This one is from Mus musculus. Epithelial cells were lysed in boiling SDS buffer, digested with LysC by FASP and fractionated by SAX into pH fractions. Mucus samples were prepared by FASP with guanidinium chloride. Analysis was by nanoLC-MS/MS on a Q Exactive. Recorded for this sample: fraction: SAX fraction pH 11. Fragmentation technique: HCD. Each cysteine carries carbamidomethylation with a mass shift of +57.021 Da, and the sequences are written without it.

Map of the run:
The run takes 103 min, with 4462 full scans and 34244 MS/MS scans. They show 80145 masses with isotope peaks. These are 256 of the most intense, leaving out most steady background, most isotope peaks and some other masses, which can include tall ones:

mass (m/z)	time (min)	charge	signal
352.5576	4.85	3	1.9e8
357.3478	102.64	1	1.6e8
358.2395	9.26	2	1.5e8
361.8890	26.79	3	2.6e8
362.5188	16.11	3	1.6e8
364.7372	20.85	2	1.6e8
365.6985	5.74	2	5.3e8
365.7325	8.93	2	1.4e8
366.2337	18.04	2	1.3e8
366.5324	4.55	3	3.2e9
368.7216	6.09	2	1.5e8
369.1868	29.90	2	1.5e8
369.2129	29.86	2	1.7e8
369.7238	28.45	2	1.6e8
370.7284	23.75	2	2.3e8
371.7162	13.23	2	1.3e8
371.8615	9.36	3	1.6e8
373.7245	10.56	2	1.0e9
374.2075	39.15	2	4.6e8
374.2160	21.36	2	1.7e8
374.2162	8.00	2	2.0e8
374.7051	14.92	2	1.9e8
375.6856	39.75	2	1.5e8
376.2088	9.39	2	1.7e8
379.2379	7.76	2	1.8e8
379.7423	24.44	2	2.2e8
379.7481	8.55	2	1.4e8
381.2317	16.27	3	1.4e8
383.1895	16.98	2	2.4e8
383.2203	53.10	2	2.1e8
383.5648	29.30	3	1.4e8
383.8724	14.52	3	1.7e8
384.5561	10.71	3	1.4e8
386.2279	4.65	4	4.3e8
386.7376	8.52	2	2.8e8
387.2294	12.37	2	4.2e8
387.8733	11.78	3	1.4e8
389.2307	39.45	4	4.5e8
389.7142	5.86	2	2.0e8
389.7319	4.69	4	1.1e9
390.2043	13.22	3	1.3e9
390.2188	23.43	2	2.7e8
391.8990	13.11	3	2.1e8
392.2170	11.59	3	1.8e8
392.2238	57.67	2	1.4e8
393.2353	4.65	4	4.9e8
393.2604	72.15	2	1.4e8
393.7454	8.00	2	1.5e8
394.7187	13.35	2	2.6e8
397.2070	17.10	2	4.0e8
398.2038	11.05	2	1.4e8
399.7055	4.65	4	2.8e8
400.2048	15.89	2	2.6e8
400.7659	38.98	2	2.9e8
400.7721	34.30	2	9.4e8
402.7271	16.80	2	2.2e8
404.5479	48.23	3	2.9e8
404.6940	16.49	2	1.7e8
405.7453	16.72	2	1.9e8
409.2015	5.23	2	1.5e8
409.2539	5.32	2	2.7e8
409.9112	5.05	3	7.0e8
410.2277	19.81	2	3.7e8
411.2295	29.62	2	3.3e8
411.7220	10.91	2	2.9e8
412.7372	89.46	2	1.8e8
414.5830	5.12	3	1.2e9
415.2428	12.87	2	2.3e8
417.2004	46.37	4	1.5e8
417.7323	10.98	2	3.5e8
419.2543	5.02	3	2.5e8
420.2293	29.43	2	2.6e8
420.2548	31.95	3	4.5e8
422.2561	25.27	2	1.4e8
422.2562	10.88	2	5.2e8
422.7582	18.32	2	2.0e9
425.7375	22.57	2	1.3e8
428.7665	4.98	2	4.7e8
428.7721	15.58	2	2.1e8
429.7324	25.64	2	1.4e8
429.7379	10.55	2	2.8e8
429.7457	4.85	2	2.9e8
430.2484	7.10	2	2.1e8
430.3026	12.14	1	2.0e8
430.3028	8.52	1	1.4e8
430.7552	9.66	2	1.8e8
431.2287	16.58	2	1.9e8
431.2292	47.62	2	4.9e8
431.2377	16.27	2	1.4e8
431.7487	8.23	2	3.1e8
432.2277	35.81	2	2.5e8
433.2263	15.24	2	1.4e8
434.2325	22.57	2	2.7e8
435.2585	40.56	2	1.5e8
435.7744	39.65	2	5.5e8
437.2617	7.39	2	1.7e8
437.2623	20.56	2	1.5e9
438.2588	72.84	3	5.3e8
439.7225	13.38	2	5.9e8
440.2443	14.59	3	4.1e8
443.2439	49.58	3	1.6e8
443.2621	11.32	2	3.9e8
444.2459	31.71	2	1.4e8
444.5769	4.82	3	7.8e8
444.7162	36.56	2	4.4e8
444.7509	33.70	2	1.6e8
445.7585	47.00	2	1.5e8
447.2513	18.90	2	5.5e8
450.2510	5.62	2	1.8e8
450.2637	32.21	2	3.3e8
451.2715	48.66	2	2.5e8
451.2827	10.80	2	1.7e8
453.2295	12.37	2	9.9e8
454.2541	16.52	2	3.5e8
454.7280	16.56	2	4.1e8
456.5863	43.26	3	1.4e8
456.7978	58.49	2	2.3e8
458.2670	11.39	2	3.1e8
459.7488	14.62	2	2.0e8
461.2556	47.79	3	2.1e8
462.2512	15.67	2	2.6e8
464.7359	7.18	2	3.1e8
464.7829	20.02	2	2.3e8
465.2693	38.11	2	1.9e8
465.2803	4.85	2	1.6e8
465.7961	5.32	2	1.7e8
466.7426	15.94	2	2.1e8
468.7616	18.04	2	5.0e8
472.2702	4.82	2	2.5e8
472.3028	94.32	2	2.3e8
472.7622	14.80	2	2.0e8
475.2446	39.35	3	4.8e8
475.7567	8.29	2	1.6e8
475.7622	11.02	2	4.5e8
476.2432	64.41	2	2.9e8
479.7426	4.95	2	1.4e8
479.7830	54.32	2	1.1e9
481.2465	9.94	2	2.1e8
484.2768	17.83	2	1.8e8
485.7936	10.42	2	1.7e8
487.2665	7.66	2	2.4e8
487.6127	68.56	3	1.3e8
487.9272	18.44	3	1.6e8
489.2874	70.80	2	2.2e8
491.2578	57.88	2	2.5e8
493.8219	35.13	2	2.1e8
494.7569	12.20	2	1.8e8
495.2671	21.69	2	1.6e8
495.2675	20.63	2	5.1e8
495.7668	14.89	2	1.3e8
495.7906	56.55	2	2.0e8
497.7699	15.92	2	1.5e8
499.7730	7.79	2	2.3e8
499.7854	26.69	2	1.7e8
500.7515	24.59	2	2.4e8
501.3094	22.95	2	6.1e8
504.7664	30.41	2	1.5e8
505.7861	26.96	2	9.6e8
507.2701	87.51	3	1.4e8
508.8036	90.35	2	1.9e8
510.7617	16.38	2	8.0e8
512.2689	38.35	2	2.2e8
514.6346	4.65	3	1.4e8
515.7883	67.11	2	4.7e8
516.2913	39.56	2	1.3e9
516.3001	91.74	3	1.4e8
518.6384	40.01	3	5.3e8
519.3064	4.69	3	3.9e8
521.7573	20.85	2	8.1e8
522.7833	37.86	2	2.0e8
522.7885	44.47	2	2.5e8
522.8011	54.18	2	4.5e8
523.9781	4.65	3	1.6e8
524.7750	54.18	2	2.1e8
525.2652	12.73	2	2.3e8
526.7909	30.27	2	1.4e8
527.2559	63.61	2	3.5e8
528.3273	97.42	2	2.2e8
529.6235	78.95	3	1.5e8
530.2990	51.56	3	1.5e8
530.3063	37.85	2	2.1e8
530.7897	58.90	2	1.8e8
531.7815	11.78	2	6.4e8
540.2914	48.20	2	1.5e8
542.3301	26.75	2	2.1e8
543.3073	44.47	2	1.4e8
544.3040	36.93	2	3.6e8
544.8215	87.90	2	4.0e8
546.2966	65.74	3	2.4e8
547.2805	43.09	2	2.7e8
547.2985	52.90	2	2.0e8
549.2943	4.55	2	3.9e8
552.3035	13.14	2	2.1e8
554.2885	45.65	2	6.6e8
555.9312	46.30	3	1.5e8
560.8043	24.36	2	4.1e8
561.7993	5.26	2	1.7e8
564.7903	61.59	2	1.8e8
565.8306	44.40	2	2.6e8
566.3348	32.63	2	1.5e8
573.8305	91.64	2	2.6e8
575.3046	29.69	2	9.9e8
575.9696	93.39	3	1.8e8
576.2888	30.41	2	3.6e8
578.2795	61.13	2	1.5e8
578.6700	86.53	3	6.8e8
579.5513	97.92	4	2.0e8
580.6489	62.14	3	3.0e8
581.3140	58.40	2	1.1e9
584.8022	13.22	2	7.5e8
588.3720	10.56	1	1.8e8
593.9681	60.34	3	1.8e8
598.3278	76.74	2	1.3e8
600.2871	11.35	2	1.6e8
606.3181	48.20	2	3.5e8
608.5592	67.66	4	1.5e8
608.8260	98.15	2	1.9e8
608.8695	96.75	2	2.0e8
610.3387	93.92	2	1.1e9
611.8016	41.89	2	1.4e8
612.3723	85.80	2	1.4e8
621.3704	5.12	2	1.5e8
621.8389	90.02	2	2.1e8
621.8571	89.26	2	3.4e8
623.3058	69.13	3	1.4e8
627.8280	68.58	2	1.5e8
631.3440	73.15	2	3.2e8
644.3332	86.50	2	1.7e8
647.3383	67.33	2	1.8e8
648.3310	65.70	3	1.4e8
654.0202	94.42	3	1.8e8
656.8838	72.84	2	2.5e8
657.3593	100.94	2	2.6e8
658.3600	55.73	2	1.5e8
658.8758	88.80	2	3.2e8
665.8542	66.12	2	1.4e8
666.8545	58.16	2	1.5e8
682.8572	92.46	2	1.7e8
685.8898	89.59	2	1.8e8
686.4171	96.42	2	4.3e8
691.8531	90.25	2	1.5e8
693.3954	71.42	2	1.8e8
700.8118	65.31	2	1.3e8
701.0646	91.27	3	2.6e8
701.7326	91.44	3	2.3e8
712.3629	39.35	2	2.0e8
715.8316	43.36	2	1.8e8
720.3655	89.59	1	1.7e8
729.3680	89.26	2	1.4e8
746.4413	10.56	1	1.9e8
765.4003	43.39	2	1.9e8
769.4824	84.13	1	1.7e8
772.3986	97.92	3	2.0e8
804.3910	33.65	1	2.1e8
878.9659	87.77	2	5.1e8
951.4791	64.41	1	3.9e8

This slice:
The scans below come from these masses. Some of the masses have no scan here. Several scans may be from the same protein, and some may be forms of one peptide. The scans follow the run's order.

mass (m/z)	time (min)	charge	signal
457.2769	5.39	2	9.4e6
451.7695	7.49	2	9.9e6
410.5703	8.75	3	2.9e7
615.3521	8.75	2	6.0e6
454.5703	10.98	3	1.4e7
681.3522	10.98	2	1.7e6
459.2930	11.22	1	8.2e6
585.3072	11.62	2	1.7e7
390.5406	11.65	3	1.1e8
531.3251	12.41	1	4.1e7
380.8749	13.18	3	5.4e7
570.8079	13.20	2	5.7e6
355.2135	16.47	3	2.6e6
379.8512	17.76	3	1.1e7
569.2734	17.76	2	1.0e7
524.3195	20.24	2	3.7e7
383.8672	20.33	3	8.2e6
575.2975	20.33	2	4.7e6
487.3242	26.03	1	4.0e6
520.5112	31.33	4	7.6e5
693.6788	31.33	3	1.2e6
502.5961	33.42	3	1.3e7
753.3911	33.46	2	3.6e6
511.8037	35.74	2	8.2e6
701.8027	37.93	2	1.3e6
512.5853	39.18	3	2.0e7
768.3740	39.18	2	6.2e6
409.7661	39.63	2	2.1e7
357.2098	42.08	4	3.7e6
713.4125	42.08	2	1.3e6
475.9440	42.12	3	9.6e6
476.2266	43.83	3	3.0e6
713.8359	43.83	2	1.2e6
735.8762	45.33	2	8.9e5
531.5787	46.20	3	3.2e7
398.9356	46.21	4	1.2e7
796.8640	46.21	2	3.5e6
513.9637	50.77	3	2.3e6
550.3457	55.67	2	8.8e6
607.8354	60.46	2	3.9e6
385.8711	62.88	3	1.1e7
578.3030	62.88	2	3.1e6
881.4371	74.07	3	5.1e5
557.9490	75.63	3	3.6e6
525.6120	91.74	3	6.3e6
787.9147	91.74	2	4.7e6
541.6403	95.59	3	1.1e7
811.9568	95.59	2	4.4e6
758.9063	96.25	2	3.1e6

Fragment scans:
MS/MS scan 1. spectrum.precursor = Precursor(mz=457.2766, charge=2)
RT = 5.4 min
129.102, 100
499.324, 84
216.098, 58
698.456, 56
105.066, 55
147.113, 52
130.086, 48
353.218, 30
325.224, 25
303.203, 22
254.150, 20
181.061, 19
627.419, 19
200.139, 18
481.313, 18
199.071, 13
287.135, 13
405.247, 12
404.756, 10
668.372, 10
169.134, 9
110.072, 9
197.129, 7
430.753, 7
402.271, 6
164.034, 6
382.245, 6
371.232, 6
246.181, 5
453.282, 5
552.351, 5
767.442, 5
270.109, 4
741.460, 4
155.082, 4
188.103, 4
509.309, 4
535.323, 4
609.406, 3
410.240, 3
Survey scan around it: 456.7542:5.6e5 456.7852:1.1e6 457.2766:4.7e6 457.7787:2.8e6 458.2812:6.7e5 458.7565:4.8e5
Ions assigned: 147.113 y1, 246.181 y2, 303.203 y3, 402.271 y4, 499.324 y5, 627.419 y6, 698.456 y7, 216.098 b2, 287.135 b3, 668.372 b7, 767.442 b8, 129.102 y1-H2O, 130.086 y1-NH3, 405.247 y8-NH3^2, 199.071 b2-NH3, 270.109 b3-NH3, 188.103 a2, 169.134 int(PV-CO), 197.129 int(PV), 200.139 int(AK), 254.150 int(PVG), 325.224 int(KPV), 353.218 int(PVGV), 382.245 int(KPVG)
Possible sequences:
1. SQAKPVGVK [99%]

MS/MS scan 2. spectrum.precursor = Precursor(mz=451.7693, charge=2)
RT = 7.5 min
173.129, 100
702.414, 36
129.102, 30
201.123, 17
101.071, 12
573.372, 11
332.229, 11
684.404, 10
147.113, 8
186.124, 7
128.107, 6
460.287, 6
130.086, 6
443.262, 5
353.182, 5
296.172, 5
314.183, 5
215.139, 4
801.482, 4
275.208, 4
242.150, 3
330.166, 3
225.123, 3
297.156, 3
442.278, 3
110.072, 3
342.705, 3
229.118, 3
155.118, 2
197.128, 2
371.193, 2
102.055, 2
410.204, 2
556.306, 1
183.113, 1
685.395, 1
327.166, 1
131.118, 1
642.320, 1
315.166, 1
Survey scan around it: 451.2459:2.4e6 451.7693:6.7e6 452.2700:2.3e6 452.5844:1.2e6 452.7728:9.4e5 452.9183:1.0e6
Ions assigned: 147.113 y1, 275.208 y2, 332.229 y3, 460.287 y4, 573.372 y5, 702.414 y6, 801.482 y7, 201.123 b2, 330.166 b3, 129.102 y1-H2O, 130.086 y1-NH3, 442.278 y4-H2O, 684.404 y6-H2O, 342.705 y6-H2O^2, 183.113 b2-H2O, 173.129 a2, 186.124 int(GK), 229.118 int(VE), 242.150 int(LQ), 314.183 int(QGK), 353.182 int(ELQ-H2O), 371.193 int(ELQ), 101.071 imm(Q), 102.055 imm(E)
Possible sequences:
1. TVELQGKK [99%]

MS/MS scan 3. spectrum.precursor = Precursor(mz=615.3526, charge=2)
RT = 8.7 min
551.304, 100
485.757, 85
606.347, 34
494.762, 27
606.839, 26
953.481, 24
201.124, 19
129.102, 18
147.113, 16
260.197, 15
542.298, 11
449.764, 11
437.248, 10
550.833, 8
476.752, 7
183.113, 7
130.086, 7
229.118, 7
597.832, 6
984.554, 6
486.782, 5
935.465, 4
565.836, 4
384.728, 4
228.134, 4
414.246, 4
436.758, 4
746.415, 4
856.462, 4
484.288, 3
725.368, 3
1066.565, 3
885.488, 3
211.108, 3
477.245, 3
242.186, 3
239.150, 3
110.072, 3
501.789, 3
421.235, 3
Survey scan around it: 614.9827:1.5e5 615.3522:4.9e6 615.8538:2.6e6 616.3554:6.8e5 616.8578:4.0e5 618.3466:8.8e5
Ions assigned: 147.113 y1, 260.197 y2, 746.415 y6, 550.833 y9^2, 229.118 b2, 484.288 b4, 384.728 b6^2, 485.757 b8^2, 542.298 b9^2, 129.102 y1-H2O, 130.086 y1-NH3, 242.186 y2-H2O, 885.488 y7-NH3, 984.554 y8-NH3, 211.108 b2-H2O, 953.481 b8-NH3, 476.752 b8-H2O^2, 477.245 b8-NH3^2, 1066.565 b9-NH3, 201.124 a2, 606.347 p-H2O^2, 606.839 p-NH3^2
Possible sequences:
1. EVVRQRSDLK [99%]

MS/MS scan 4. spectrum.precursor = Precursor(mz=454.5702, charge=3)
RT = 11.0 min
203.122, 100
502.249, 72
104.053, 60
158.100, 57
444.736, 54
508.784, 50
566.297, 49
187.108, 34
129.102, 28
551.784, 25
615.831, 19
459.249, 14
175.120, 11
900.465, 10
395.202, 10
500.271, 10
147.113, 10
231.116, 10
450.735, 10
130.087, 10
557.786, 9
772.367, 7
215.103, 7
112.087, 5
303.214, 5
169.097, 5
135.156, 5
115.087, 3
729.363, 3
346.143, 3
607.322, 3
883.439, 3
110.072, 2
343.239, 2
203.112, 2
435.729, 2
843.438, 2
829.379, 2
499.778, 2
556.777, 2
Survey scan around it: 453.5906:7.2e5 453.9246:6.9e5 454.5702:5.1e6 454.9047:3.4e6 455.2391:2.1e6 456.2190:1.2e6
Ions assigned: 147.113 y1, 303.214 y2, 459.249 y8^2, 508.784 y9^2, 566.297 y10^2, 615.831 y11^2, 231.116 b2, 346.143 b3, 129.102 y1-H2O, 130.087 y1-NH3, 843.438 y7-NH3, 900.465 y8-NH3, 450.735 y8-NH3^2, 499.778 y9-H2O^2, 500.271 y9-NH3^2, 557.786 y10-NH3^2, 607.322 y11-NH3^2, 203.122 a2, 187.108 int(VD-CO), 215.103 int(VD), 104.053 imm(M), 112.087 imm(R-NH3)
Possible sequences:
1. MVDVGGQRSERK [99%]

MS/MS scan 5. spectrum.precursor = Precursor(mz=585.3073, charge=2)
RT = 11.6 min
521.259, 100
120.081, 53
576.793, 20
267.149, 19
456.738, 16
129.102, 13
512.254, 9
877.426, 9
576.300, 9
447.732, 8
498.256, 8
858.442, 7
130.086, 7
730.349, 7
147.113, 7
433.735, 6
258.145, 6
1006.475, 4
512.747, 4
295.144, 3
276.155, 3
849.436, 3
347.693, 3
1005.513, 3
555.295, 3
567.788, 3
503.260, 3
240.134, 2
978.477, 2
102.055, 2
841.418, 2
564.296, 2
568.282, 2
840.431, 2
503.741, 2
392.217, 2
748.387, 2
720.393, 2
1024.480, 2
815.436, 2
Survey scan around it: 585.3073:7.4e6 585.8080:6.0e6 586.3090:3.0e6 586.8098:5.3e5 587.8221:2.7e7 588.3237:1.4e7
Ions assigned: 147.113 y1, 276.155 y2, 295.144 b2, 347.693 b5^2, 447.732 b7^2, 512.254 b8^2, 129.102 y1-H2O, 130.086 y1-NH3, 258.145 y2-H2O, 858.442 y7-NH3, 1005.513 y8-NH3, 503.260 y8-NH3^2, 748.387 b6-NH3, 877.426 b7-NH3, 1006.475 b8-NH3, 503.741 b8-NH3^2, 267.149 a2, 576.300 p-H2O^2, 576.793 p-NH3^2, 102.055 imm(E), 120.081 imm(F)
Possible sequences:
1. FFSRRAEEK [99%]

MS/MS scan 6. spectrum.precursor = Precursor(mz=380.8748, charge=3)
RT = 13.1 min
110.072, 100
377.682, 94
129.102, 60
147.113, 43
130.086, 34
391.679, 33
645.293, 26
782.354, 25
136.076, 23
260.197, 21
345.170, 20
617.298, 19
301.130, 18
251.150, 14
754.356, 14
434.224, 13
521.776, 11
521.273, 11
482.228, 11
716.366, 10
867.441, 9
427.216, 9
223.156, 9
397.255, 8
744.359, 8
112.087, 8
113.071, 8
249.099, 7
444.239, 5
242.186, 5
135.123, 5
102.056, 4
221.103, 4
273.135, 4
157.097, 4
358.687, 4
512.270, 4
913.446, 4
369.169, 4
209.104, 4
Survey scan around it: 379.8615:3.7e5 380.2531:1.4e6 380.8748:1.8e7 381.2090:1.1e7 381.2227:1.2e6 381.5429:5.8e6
Ions assigned: 147.113 y1, 260.197 y2, 397.255 y3, 521.273 y8^2, 157.097 b2, 444.239 b4, 744.359 b6, 130.086 y1-NH3, 242.186 y2-H2O, 427.216 b4-NH3, 129.102 a2, 716.366 a6, 223.156 int(HL-CO), 251.150 int(HL), 273.135 int(HY-CO), 301.130 int(HY), 345.170 int(GMR), 482.228 int(GMRH), 110.072 imm(H), 112.087 imm(R-NH3), 136.076 imm(Y), 521.776 y8^2 13C
Possible sequences:
1. VGMRHYHLK [99%]

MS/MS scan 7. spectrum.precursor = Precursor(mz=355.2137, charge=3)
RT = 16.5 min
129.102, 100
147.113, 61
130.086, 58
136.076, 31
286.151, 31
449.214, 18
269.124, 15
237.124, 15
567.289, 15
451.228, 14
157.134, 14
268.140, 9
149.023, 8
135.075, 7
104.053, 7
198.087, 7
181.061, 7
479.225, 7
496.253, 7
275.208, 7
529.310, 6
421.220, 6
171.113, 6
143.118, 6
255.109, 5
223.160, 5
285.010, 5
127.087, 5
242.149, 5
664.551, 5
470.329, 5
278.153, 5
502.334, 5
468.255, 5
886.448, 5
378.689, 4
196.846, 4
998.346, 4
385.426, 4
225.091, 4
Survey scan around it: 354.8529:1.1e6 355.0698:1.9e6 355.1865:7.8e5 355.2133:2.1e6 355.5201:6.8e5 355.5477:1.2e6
Ions assigned: 147.113 y1, 275.208 y2, 223.160 y4^2, 502.334 y5, 286.151 b2, 449.214 b3, 129.102 y1-H2O, 130.086 y1-NH3, 268.140 b2-H2O, 269.124 b2-NH3, 421.220 a3, 143.118 int(LG-CO), 171.113 int(LG), 136.076 imm(Y)
Possible sequences:
1. ERYLGGIKK [99%]

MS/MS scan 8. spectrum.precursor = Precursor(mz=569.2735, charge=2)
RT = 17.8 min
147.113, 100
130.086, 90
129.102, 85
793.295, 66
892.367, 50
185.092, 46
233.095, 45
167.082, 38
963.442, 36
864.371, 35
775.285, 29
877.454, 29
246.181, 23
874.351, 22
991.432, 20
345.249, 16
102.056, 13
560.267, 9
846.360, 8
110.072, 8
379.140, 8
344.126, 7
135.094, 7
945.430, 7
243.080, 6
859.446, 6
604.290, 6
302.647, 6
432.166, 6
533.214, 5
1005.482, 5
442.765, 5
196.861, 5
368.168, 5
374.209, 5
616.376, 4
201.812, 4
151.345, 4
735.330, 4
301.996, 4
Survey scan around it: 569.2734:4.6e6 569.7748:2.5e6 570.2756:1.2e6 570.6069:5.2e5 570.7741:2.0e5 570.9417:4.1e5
Ions assigned: 147.113 y1, 246.181 y2, 345.249 y3, 616.376 y5, 877.454 y7, 793.295 b6, 892.367 b7, 991.432 b8, 129.102 y1-H2O, 130.086 y1-NH3, 859.446 y7-H2O, 243.080 b2-H2O, 344.126 b3-H2O, 775.285 b6-H2O, 874.351 b7-H2O, 102.056 a1, 233.095 a2, 864.371 a7, 963.442 a8, 560.267 p-H2O^2, 432.166 int(CRD), 533.214 int(TCRD)
Possible sequences:
1. EMTCRDVVK [99%]

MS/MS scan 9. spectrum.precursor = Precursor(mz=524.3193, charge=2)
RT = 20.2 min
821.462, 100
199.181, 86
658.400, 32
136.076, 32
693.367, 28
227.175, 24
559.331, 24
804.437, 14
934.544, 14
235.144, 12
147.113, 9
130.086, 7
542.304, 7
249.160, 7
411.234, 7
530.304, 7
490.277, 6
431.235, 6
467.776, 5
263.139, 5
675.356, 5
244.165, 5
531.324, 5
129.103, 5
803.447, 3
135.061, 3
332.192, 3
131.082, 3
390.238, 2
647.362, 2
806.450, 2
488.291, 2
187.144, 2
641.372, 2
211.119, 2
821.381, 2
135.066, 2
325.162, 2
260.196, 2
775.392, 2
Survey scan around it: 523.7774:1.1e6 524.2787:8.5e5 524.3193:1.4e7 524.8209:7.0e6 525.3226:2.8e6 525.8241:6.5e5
Ions assigned: 147.113 y1, 332.192 y3, 488.291 y4, 559.331 y5, 658.400 y6, 821.462 y7, 411.234 y7^2, 934.544 y8, 467.776 y8^2, 227.175 b2, 390.238 b3, 129.103 y1-H2O, 130.086 y1-NH3, 542.304 y5-NH3, 641.372 y6-NH3, 804.437 y7-NH3, 199.181 a2, 235.144 int(YV-CO), 263.139 int(YV), 490.277 int(YVAR), 136.076 imm(Y)
Possible sequences:
1. IIYVARNAK [99%]

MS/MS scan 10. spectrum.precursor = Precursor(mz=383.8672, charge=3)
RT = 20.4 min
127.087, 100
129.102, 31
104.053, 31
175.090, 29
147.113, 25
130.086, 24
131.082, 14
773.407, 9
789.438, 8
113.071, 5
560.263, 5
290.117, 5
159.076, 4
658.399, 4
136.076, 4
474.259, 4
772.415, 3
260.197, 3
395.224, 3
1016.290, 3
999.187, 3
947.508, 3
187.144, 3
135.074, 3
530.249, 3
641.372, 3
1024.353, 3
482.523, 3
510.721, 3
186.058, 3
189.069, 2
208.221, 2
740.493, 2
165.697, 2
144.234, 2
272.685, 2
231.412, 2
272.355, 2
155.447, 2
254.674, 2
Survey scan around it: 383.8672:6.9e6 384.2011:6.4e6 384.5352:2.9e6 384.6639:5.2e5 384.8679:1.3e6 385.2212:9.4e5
Ions assigned: 147.113 y1, 260.197 y2, 272.685 y4^2, 658.399 y5, 789.438 y6, 395.224 y6^2, 947.508 y8, 474.259 y8^2, 129.102 y1-H2O, 130.086 y1-NH3, 641.372 y5-NH3, 772.415 y6-NH3, 175.090 a2, 290.117 int(MGT), 530.249 int(MNRQ), 104.053 imm(M)
Possible sequences:
1. AMGTMNRQLK [99%]

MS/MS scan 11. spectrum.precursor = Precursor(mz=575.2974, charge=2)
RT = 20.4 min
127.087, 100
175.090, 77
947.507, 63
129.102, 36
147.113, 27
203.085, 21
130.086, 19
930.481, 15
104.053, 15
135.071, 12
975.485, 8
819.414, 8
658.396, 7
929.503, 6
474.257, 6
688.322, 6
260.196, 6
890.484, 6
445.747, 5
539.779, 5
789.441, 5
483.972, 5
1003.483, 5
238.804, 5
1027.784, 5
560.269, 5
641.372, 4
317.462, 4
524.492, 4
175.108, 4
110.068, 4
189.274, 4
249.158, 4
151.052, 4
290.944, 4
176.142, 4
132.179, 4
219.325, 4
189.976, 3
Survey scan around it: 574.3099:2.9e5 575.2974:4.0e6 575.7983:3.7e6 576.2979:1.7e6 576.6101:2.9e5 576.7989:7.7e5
The same neutral mass as scan 10, at another charge and at about the same time. The peaks in common include scan 10's y1, y2, y5, y6, y8 and y8^2.
Ions assigned: 147.113 y1, 260.196 y2, 658.396 y5, 789.441 y6, 890.484 y7, 445.747 y7^2, 947.507 y8, 474.257 y8^2, 539.779 y9^2, 203.085 b2, 1003.483 b9, 129.102 y1-H2O, 130.086 y1-NH3, 641.372 y5-NH3, 929.503 y8-H2O, 930.481 y8-NH3, 175.090 a2, 975.485 a9, 104.053 imm(M)
Possible sequences:
1. AMGTMNRQLK [99%]

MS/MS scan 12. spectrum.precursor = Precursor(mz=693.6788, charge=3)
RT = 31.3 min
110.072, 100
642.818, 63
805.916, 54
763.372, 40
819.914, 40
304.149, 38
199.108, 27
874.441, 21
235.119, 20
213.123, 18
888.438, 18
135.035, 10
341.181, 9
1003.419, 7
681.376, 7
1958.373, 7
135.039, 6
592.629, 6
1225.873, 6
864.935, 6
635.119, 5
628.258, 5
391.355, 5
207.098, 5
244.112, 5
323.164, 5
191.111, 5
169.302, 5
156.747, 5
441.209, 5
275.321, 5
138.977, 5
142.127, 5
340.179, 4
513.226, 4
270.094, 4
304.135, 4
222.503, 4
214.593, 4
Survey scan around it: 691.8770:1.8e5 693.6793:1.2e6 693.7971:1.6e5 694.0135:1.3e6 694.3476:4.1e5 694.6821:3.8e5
Ions assigned: 207.098 y2, 304.149 y3, 441.209 y4, 642.818 b12^2, 763.372 b15^2, 819.914 b16^2, 888.438 b17^2, 681.376 b6-NH3, 199.108 int(PT), 235.119 int(HP), 110.072 imm(H)
Possible sequences:
1. NRTRVAPEASSDSPGLHPTS [90%]

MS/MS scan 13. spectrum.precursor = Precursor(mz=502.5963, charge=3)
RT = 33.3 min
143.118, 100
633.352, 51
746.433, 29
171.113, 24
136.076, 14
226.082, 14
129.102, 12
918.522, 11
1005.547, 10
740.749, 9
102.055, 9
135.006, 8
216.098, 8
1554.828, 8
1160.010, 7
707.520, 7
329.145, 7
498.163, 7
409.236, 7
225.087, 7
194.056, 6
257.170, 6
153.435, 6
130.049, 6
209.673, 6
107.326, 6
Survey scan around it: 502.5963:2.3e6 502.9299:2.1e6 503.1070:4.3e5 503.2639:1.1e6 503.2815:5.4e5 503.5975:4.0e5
Ions assigned: 633.352 y5, 746.433 y6, 409.236 y7^2, 918.522 y8, 1005.547 y9, 171.113 b2, 129.102 y1-H2O, 143.118 a2, 102.055 imm(E)
Possible sequences:
1. AVENSSTAIGIRCK [90%]

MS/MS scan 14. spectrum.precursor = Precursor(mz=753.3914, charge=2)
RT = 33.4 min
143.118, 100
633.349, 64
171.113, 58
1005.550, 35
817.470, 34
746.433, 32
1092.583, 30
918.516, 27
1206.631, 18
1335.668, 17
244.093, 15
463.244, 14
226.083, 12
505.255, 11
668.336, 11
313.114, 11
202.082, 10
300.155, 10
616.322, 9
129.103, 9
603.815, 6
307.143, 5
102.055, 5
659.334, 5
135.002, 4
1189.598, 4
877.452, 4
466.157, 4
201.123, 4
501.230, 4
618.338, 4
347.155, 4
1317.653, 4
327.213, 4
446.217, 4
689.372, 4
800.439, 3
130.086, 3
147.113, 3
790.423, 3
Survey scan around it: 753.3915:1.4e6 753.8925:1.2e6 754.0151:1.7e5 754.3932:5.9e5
The same neutral mass as scan 13, in a different charge state and at about the same time. Shared peaks include scan 13's b2, y5, y6, y8 and y9.
Ions assigned: 147.113 y1, 307.143 y2, 463.244 y3, 633.349 y5, 746.433 y6, 817.470 y7, 918.516 y8, 1005.550 y9, 1092.583 y10, 1206.631 y11, 603.815 y11^2, 1335.668 y12, 668.336 y12^2, 171.113 b2, 300.155 b3, 501.230 b5, 129.103 y1-H2O, 130.086 y1-NH3, 446.217 y3-NH3, 616.322 y5-NH3, 800.439 y7-NH3, 1189.598 y11-NH3, 1317.653 y12-H2O, 659.334 y12-H2O^2, 143.118 a2, 202.082 int(NS), 226.083 int(EN-H2O), 244.093 int(EN), 327.213 int(GIR), 347.155 int(SSTA), 102.055 imm(E)
Possible sequences:
1. AVENSSTAIGIRCK [99%]

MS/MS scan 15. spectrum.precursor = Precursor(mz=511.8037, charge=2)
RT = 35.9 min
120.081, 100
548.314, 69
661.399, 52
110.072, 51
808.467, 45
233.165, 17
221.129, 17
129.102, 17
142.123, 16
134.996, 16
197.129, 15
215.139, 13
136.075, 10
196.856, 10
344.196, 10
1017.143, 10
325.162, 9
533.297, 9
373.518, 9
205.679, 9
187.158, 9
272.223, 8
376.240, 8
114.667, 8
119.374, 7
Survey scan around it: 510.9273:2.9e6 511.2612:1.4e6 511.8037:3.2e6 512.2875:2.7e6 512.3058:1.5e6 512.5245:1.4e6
Ions assigned: 548.314 y5, 661.399 y6, 808.467 y7, 215.139 b2, 129.102 y1-H2O, 197.129 b2-H2O, 344.196 b3-H2O, 120.081 imm(F)
Possible sequences:
1. LTFISGRTK [90%]

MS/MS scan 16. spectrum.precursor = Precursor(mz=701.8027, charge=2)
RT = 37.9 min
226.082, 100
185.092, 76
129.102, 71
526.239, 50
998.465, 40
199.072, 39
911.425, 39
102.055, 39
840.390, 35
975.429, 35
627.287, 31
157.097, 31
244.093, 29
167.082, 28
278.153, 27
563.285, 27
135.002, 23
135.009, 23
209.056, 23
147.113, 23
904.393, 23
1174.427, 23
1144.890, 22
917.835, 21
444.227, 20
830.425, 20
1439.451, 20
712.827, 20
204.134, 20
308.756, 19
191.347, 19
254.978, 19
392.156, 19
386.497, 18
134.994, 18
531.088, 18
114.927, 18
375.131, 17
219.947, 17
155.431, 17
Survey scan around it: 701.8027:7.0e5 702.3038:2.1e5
Ions assigned: 147.113 y1, 278.153 y2, 526.239 y4, 627.287 y5, 904.393 y7, 975.429 y8, 244.093 b2, 129.102 y1-H2O, 563.285 y5-CH4SO, 840.390 y7-CH4SO, 911.425 y8-CH4SO, 998.465 y9-CH4SO, 226.082 b2-H2O, 102.055 a1
Possible sequences:
1. ENPSANYTTM[Oxidation]MK [90%]
2. ENPSANYTTMM[Oxidation]K [10%]

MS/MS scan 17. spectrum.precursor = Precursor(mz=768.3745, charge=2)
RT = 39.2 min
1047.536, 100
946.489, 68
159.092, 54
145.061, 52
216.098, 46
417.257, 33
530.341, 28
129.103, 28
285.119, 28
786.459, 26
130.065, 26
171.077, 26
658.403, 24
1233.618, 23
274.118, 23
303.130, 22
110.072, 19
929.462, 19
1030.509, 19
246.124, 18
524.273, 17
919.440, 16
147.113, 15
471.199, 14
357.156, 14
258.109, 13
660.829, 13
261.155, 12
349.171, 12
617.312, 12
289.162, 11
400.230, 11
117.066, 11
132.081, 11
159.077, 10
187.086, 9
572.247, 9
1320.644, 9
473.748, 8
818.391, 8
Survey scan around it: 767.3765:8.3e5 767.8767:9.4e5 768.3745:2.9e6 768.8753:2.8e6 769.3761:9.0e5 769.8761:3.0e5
Ions assigned: 147.113 y1, 261.155 y2, 417.257 y3, 530.341 y4, 658.403 y5, 786.459 y6, 946.489 y7, 473.748 y7^2, 1047.536 y8, 524.273 y8^2, 1233.618 y9, 617.312 y9^2, 1320.644 y10, 660.829 y10^2, 145.061 b2, 216.098 b3, 303.130 b4, 129.103 y1-H2O, 400.230 y3-NH3, 929.462 y7-NH3, 1030.509 y8-NH3, 285.119 b4-H2O, 471.199 b5-H2O, 572.247 b6-H2O, 117.066 a2, 159.077 int(AS), 246.124 int(SW-CO), 274.118 int(SW), 159.092 imm(W)
Possible sequences:
1. SGASWTCQQLRNK [99%]

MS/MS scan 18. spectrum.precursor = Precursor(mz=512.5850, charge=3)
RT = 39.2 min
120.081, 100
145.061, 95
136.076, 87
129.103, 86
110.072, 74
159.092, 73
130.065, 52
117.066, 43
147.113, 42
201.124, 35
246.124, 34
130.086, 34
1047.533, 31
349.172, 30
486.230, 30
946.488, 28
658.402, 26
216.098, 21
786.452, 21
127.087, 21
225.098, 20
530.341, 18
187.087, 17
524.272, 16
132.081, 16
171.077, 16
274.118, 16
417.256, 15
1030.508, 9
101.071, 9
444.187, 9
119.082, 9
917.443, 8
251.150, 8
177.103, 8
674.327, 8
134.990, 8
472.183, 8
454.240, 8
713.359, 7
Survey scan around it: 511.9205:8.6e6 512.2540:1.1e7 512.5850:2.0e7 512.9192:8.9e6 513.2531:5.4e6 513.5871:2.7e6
Same neutral mass as scan 17, at another charge and at about the same time. Shared peaks include that scan's y1, y3, y4, y5, y6, y7, y8 and y8^2.
Ions assigned: 147.113 y1, 417.256 y3, 530.341 y4, 658.402 y5, 786.452 y6, 946.488 y7, 1047.533 y8, 524.272 y8^2, 145.061 b2, 216.098 b3, 129.103 y1-H2O, 130.086 y1-NH3, 1030.508 y8-NH3, 117.066 a2, 101.071 imm(Q), 159.092 imm(W)
Possible sequences:
1. SGASWTCQQLRNK [99%]

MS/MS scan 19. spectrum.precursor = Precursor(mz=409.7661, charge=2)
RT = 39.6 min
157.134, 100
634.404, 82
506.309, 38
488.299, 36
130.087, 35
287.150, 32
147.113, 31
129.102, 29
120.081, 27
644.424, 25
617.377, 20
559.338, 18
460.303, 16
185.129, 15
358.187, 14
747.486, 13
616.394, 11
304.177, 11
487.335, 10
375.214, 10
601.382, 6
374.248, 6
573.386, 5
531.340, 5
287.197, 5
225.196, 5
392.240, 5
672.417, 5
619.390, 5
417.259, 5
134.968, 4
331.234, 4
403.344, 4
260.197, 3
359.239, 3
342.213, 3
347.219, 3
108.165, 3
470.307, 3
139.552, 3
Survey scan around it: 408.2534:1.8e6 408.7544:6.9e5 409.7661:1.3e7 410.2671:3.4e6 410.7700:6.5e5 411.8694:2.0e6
Ions assigned: 147.113 y1, 260.197 y2, 331.234 y3, 487.335 y4, 634.404 y5, 747.486 y6, 374.248 y6^2, 185.129 b2, 488.299 b4, 559.338 b5, 672.417 b6, 129.102 y1-H2O, 130.087 y1-NH3, 470.307 y4-NH3, 617.377 y5-NH3, 157.134 a2, 460.303 a4, 531.340 a5, 644.424 a6, 304.177 int(FR), 375.214 int(FRA), 417.259 int(LFR), 120.081 imm(F)
Possible sequences:
1. ALFRALK [99%]

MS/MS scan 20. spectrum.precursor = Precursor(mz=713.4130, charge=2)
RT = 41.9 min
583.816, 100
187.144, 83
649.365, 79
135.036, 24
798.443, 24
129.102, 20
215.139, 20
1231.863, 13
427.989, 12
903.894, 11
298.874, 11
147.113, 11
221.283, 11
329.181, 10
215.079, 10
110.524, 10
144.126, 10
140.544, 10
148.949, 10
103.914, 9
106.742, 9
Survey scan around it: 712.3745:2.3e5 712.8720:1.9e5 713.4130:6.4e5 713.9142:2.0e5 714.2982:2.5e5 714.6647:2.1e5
Ions assigned: 147.113 y1, 215.139 b2, 329.181 b3, 798.443 b7, 583.816 b10^2, 129.102 y1-H2O, 187.144 a2
Possible sequences:
1. TINVVRDRPDIK [90%]

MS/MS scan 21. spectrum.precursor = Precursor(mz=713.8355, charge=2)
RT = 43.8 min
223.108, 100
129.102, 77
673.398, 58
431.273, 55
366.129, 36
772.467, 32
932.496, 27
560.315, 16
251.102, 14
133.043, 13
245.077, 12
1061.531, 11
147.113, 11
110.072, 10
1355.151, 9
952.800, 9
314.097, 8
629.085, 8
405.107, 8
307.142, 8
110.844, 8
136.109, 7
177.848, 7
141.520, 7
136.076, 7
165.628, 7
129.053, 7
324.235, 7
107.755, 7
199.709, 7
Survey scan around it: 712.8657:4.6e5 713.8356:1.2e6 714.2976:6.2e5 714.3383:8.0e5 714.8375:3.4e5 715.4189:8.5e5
Ions assigned: 147.113 y1, 431.273 y4, 560.315 y5, 673.398 y6, 772.467 y7, 932.496 y8, 1061.531 y9, 251.102 b2, 366.129 b3, 129.102 y1-H2O, 223.108 a2, 245.077 int(DE), 405.107 int(DEC), 133.043 imm(C(cam)), 136.076 imm(Y)
Possible sequences:
1. SYDECVLEGRAK [99%]

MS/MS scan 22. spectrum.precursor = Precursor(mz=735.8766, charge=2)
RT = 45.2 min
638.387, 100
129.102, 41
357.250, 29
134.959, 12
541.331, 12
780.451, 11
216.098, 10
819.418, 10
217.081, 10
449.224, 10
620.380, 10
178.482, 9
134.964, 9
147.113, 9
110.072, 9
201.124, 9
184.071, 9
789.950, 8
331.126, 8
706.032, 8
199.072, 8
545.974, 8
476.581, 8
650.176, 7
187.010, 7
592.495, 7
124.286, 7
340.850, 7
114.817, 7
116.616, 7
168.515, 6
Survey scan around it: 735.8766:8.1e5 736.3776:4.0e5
Ions assigned: 147.113 y1, 357.250 y3, 541.331 y5, 638.387 y6, 780.451 y8, 217.081 b2, 331.126 b3, 129.102 y1-H2O, 620.380 y6-H2O, 199.072 b2-H2O, 216.098 int(TN)
Possible sequences:
1. DTNSTTAAAPPSPLK [99%]

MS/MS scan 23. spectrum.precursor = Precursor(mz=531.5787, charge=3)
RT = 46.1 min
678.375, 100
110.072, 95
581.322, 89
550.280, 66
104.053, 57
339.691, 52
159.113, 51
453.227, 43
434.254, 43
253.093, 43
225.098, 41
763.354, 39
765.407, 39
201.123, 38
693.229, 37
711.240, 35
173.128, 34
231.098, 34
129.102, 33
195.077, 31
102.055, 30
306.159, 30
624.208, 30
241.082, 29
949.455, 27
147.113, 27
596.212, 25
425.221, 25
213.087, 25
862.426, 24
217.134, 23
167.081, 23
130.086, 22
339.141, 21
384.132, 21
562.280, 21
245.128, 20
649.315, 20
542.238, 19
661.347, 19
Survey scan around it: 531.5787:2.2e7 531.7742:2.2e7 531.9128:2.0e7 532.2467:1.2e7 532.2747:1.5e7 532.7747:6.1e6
Ions assigned: 147.113 y1, 434.254 y3, 581.322 y4, 678.375 y5, 339.691 y5^2, 765.407 y6, 129.102 y1-H2O, 130.086 y1-NH3, 661.347 y5-NH3, 241.082 b2-H2O, 624.208 b5-H2O, 711.240 b6-H2O, 102.055 a1, 231.098 a2, 217.134 int(PF-CO), 225.098 int(HS), 245.128 int(PF), 253.093 int(DH), 384.132 int(MDH), 104.053 imm(M), 110.072 imm(H)
Possible sequences:
1. EEMDHSVSPFMRK [90%]

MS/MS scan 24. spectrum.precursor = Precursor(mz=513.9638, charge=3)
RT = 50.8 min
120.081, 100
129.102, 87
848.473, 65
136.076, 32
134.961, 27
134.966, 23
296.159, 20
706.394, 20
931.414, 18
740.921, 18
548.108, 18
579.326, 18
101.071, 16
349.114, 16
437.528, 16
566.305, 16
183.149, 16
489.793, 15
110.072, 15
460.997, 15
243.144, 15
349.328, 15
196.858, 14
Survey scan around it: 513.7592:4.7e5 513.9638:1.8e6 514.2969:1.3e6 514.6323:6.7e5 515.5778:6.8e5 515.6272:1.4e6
Ions assigned: 848.473 y8, 706.394 y14^2, 579.326 b6, 129.102 y1-H2O, 243.144 y3-H2O, 101.071 imm(Q), 120.081 imm(F)
Possible sequences:
1. KPPGAQLGFNIRGGK [60%]

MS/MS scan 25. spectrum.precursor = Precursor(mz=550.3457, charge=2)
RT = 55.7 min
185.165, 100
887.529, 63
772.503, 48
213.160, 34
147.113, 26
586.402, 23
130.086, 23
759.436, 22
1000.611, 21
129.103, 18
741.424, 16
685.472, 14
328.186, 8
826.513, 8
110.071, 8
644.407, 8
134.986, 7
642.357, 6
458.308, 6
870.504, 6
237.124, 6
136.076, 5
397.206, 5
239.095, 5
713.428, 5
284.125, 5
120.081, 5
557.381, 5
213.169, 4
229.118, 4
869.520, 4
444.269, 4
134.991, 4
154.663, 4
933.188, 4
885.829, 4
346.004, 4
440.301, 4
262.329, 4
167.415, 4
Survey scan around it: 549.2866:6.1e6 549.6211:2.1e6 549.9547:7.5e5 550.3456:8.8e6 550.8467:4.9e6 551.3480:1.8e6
Ions assigned: 147.113 y1, 586.402 y5, 685.472 y6, 772.503 y7, 887.529 y8, 444.269 y8^2, 1000.611 y9, 213.160 b2, 328.186 b3, 741.424 b7, 129.103 y1-H2O, 130.086 y1-NH3, 869.520 y8-H2O, 870.504 y8-NH3, 397.206 b4-H2O, 185.165 a2, 713.428 a7, 229.118 int(LD)
Possible sequences:
1. VLDSVARIVK [99%]

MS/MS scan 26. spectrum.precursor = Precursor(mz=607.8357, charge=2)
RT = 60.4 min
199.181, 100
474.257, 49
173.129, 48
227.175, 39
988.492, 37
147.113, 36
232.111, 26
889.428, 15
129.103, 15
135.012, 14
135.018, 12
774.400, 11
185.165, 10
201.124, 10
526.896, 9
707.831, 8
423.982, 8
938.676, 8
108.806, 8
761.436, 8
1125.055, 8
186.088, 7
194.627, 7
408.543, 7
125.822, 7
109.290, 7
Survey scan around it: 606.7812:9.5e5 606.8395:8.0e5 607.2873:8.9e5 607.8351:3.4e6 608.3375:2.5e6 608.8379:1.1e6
Ions assigned: 147.113 y1, 474.257 y4, 774.400 y7, 889.428 y8, 988.492 y9, 227.175 b2, 129.103 y1-H2O, 199.181 a2
Possible sequences:
1. ILVDVSNPTEK [99%]

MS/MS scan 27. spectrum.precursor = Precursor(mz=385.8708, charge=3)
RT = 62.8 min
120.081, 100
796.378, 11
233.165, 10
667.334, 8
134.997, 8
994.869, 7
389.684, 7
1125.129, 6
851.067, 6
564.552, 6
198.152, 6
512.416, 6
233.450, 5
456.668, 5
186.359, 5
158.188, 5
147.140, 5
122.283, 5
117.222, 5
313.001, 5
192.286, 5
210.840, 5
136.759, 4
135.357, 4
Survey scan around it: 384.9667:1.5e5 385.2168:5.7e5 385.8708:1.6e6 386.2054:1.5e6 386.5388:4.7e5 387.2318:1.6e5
Ions assigned: 667.334 y5, 796.378 b6, 389.684 y6-H2O^2, 233.165 a2, 120.081 imm(F)
Possible sequences:
1. FLVECFRGK [90%]

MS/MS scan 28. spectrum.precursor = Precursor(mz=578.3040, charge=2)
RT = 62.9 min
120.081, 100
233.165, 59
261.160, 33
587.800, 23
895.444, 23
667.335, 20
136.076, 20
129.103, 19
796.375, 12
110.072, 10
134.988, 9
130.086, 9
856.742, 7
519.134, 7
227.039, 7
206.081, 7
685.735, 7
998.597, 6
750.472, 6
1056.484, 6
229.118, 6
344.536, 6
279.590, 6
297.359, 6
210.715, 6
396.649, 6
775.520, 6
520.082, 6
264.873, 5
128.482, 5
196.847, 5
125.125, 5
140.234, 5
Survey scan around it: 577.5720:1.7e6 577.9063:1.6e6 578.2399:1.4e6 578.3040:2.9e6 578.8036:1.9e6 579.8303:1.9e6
Ions assigned: 667.335 y5, 895.444 y7, 261.160 b2, 796.375 b6, 129.103 y1-H2O, 130.086 y1-NH3, 233.165 a2, 229.118 int(VE), 120.081 imm(F)
Possible sequences:
1. FLVECFRGK [90%]

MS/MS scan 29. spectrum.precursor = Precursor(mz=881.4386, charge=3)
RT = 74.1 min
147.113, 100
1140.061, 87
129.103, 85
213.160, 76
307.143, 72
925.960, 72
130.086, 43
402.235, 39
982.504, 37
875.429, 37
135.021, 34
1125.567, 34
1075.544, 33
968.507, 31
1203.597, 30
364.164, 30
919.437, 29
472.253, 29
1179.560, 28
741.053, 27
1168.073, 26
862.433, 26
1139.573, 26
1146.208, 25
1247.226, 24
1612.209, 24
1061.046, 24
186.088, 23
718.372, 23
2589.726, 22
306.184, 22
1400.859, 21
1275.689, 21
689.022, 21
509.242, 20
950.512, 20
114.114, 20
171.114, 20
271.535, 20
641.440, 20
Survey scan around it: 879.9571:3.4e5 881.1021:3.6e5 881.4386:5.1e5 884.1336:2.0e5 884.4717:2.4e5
Ions assigned: 147.113 y1, 307.143 y2, 364.164 y3, 919.437 y9, 472.253 b4, 925.960 b18^2, 982.504 b19^2, 1139.573 b22^2, 1168.073 b23^2, 129.103 y1-H2O, 130.086 y1-NH3, 1203.597 b11-NH3, 875.429 p-NH3^3
Possible sequences:
1. VTRDARTYSIGVCTAAAGLGQEGCK isolated at M+1 [90%]

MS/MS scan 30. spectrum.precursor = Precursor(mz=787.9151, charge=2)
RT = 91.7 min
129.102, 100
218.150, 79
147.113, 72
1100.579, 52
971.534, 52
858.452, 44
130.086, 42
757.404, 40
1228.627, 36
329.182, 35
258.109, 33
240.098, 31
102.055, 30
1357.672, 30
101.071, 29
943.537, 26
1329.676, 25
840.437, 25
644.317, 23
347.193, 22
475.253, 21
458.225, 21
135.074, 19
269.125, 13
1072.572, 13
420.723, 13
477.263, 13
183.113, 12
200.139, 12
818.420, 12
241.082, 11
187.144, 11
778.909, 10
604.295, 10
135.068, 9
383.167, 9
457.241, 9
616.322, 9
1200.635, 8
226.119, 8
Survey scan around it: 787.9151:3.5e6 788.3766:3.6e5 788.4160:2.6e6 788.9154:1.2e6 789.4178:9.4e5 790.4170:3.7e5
Ions assigned: 147.113 y1, 218.150 y2, 347.193 y3, 475.253 y4, 604.295 y5, 818.420 y7, 644.317 b5, 757.404 b6, 858.452 b7, 971.534 b8, 1100.579 b9, 1228.627 b10, 1357.672 b11, 129.102 y1-H2O, 130.086 y1-NH3, 200.139 y2-H2O, 329.182 y3-H2O, 457.241 y4-H2O, 458.225 y4-NH3, 269.125 b2-NH3, 383.167 b3-NH3, 840.437 b7-H2O, 420.723 b7-H2O^2, 477.263 b8-H2O^2, 102.055 a1, 616.322 a5, 943.537 a8, 1200.635 a10, 1329.676 a11, 778.909 p-H2O^2, 240.098 int(EQ-H2O), 258.109 int(EQ), 101.071 imm(Q)
Possible sequences:
1. ERNMLLTLEQEAK [99%]

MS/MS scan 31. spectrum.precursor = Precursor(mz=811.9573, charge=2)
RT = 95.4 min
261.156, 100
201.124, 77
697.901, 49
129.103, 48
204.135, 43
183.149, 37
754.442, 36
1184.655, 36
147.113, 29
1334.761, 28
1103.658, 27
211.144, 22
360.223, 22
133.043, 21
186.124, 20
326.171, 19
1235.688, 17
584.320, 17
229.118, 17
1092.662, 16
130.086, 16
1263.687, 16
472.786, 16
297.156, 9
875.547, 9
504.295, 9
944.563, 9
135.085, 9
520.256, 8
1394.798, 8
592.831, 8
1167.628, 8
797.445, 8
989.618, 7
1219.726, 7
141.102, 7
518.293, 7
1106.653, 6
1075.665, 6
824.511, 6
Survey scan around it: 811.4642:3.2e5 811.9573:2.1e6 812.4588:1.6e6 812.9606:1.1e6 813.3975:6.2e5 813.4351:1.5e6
Ions assigned: 147.113 y1, 204.135 y2, 261.156 y3, 360.223 y4, 520.256 y5, 1184.655 y11, 592.831 y11^2, 1394.798 y13, 697.901 y13^2, 754.442 y14^2, 229.118 b2, 326.171 b3, 989.618 b9, 1103.658 b10, 1263.687 b11, 129.103 y1-H2O, 130.086 y1-NH3, 186.124 y2-H2O, 1167.628 y11-NH3, 584.320 y11-NH3^2, 518.293 b5-H2O, 201.124 a2, 1075.665 a10, 1235.688 a11, 183.149 int(LP-CO), 211.144 int(LP), 133.043 imm(C(cam))
Possible sequences:
1. DLPLPRLALNCVGGK [99%]

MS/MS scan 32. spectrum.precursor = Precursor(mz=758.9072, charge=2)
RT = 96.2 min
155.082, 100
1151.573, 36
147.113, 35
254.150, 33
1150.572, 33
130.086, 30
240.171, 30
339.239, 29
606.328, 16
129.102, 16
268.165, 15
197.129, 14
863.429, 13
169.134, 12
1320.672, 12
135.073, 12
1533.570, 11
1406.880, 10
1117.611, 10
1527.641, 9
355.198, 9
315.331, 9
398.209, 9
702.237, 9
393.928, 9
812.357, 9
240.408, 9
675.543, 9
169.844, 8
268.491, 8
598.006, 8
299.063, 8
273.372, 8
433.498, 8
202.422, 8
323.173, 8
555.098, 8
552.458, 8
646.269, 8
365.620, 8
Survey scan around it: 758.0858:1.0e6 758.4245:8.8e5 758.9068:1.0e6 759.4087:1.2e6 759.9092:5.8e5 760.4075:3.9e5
Ions assigned: 147.113 y1, 606.328 y6, 863.429 y8, 1150.572 y11, 1320.672 y13, 197.129 b2, 254.150 b3, 129.102 y1-H2O, 130.086 y1-NH3, 169.134 a2, 268.165 int(PGI), 355.198 int(PGIS), 1151.573 y11 13C
Possible sequences:
1. VPGISSIEQGMTGLK [90%]

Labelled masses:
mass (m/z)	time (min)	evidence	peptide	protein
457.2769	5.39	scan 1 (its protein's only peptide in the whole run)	SQAKPVGVK	Ahsa1 (rests on one peptide)
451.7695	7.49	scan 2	TVELQGKK	Rab10
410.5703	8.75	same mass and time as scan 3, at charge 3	EVVRQRSDLK	Dhx15
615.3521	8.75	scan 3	EVVRQRSDLK	Dhx15
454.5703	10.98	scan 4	MVDVGGQRSERK	Gna13 (or a close relative)
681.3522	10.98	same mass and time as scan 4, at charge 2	MVDVGGQRSERK	Gna13 (or a close relative)
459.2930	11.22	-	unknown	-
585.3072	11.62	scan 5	FFSRRAEEK	Rpl27a
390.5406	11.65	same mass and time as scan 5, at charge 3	FFSRRAEEK	Rpl27a
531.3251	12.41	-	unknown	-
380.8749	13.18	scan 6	VGMRHYHLK	Rpl27a
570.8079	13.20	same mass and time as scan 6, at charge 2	VGMRHYHLK	Rpl27a
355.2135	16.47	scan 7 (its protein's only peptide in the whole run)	ERYLGGIKK	Ddx23 (rests on one peptide)
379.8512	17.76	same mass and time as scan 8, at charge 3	EMTCRDVVK	Psma3
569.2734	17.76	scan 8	EMTCRDVVK	Psma3
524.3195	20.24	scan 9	IIYVARNAK	Sult1d1 (or a close relative)
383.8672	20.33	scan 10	AMGTMNRQLK	Chmp2a
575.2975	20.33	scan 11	AMGTMNRQLK	Chmp2a
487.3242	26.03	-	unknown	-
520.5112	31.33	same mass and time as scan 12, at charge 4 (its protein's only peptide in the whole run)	NRTRVAPEASSDSPGLHPTS	Trmu (rests on one peptide)
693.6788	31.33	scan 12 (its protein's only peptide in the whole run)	NRTRVAPEASSDSPGLHPTS	Trmu (rests on one peptide)
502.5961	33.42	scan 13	AVENSSTAIGIRCK	Psma3
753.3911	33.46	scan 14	AVENSSTAIGIRCK	Psma3
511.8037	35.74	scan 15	LTFISGRTK	Spcs2
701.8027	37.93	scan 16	ENPSANYTTM[Oxidation]MK (site uncertain)	Sult1d1
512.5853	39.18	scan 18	SGASWTCQQLRNK	Mrpl47
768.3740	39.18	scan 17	SGASWTCQQLRNK	Mrpl47
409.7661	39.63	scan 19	ALFRALK	Nop58 (or a close relative)
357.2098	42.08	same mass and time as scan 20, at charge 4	TINVVRDRPDIK	Mecr
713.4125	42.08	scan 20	TINVVRDRPDIK	Mecr
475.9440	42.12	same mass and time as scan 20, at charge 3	TINVVRDRPDIK	Mecr
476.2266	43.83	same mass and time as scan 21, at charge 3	SYDECVLEGRAK	Igf2r
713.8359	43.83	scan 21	SYDECVLEGRAK	Igf2r
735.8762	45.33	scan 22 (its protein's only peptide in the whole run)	DTNSTTAAAPPSPLK	Rreb1 (rests on one peptide)
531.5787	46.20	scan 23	EEMDHSVSPFMRK	Sult1d1
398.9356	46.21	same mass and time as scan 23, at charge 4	EEMDHSVSPFMRK	Sult1d1
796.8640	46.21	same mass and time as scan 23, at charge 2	EEMDHSVSPFMRK	Sult1d1
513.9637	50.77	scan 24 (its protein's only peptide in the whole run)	KPPGAQLGFNIRGGK (uncertain)	Pdzd11, if the peptide is right (rests on one peptide)
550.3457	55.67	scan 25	VLDSVARIVK	Cisd2
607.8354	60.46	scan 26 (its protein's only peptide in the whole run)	ILVDVSNPTEK	Steap3 (rests on one peptide)
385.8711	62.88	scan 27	FLVECFRGK	Gna13
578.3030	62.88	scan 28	FLVECFRGK	Gna13
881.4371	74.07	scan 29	VTRDARTYSIGVCTAAAGLGQEGCK isolated at M+1	Igf2r
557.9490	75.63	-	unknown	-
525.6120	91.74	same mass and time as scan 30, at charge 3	ERNMLLTLEQEAK	Mrpl47
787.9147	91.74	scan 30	ERNMLLTLEQEAK	Mrpl47
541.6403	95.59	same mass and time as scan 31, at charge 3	DLPLPRLALNCVGGK	Mecr
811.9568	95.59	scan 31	DLPLPRLALNCVGGK	Mecr
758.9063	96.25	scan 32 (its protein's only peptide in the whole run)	VPGISSIEQGMTGLK	Ythdf3 (rests on one peptide)

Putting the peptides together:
- Scans 4, 27 and 28: 2 peptides of Guanine nucleotide-binding protein subunit alpha-13 (Gna13, P27601). These scans cover residues 220-231 and 325-333 of its 377 residues. 1 of the peptides could also come from a close relative.
- Scans 5 and 6: 2 peptides of Large ribosomal subunit protein uL15 (Rpl27a, P14115). These scans cover residues 56-64 and 128-136 of its 148 residues.
- Scans 8, 13 and 14: 2 peptides of Proteasome subunit alpha type-3 (Psma3, O70435). These scans cover residues 30-43 and 184-192 of its 255 residues.
- Scans 9, 16 and 23: 3 peptides of Sulfotransferase 1 family member D1 (Sult1d1, Q3UZZ6). These scans cover residues 125-133 and 234-258 of its 295 residues. 1 of the peptides could also come from a close relative.
- Scans 17, 18 and 30: 2 peptides of Large ribosomal subunit protein uL29m (Mrpl47, Q8K2Y7). These scans cover residues 83-95 and 110-122 of its 252 residues.
- Scans 20 and 31: 2 peptides of Enoyl-[acyl-carrier-protein] reductase, mitochondrial (Mecr, Q9DCS3). These scans cover residues 211-222 and 253-267 of its 373 residues.
- Scans 21 and 29: 2 peptides of Cation-independent mannose-6-phosphate receptor (Igf2r, Q07113). These scans cover residues 1820-1844 and 1906-1917 of its 2483 residues.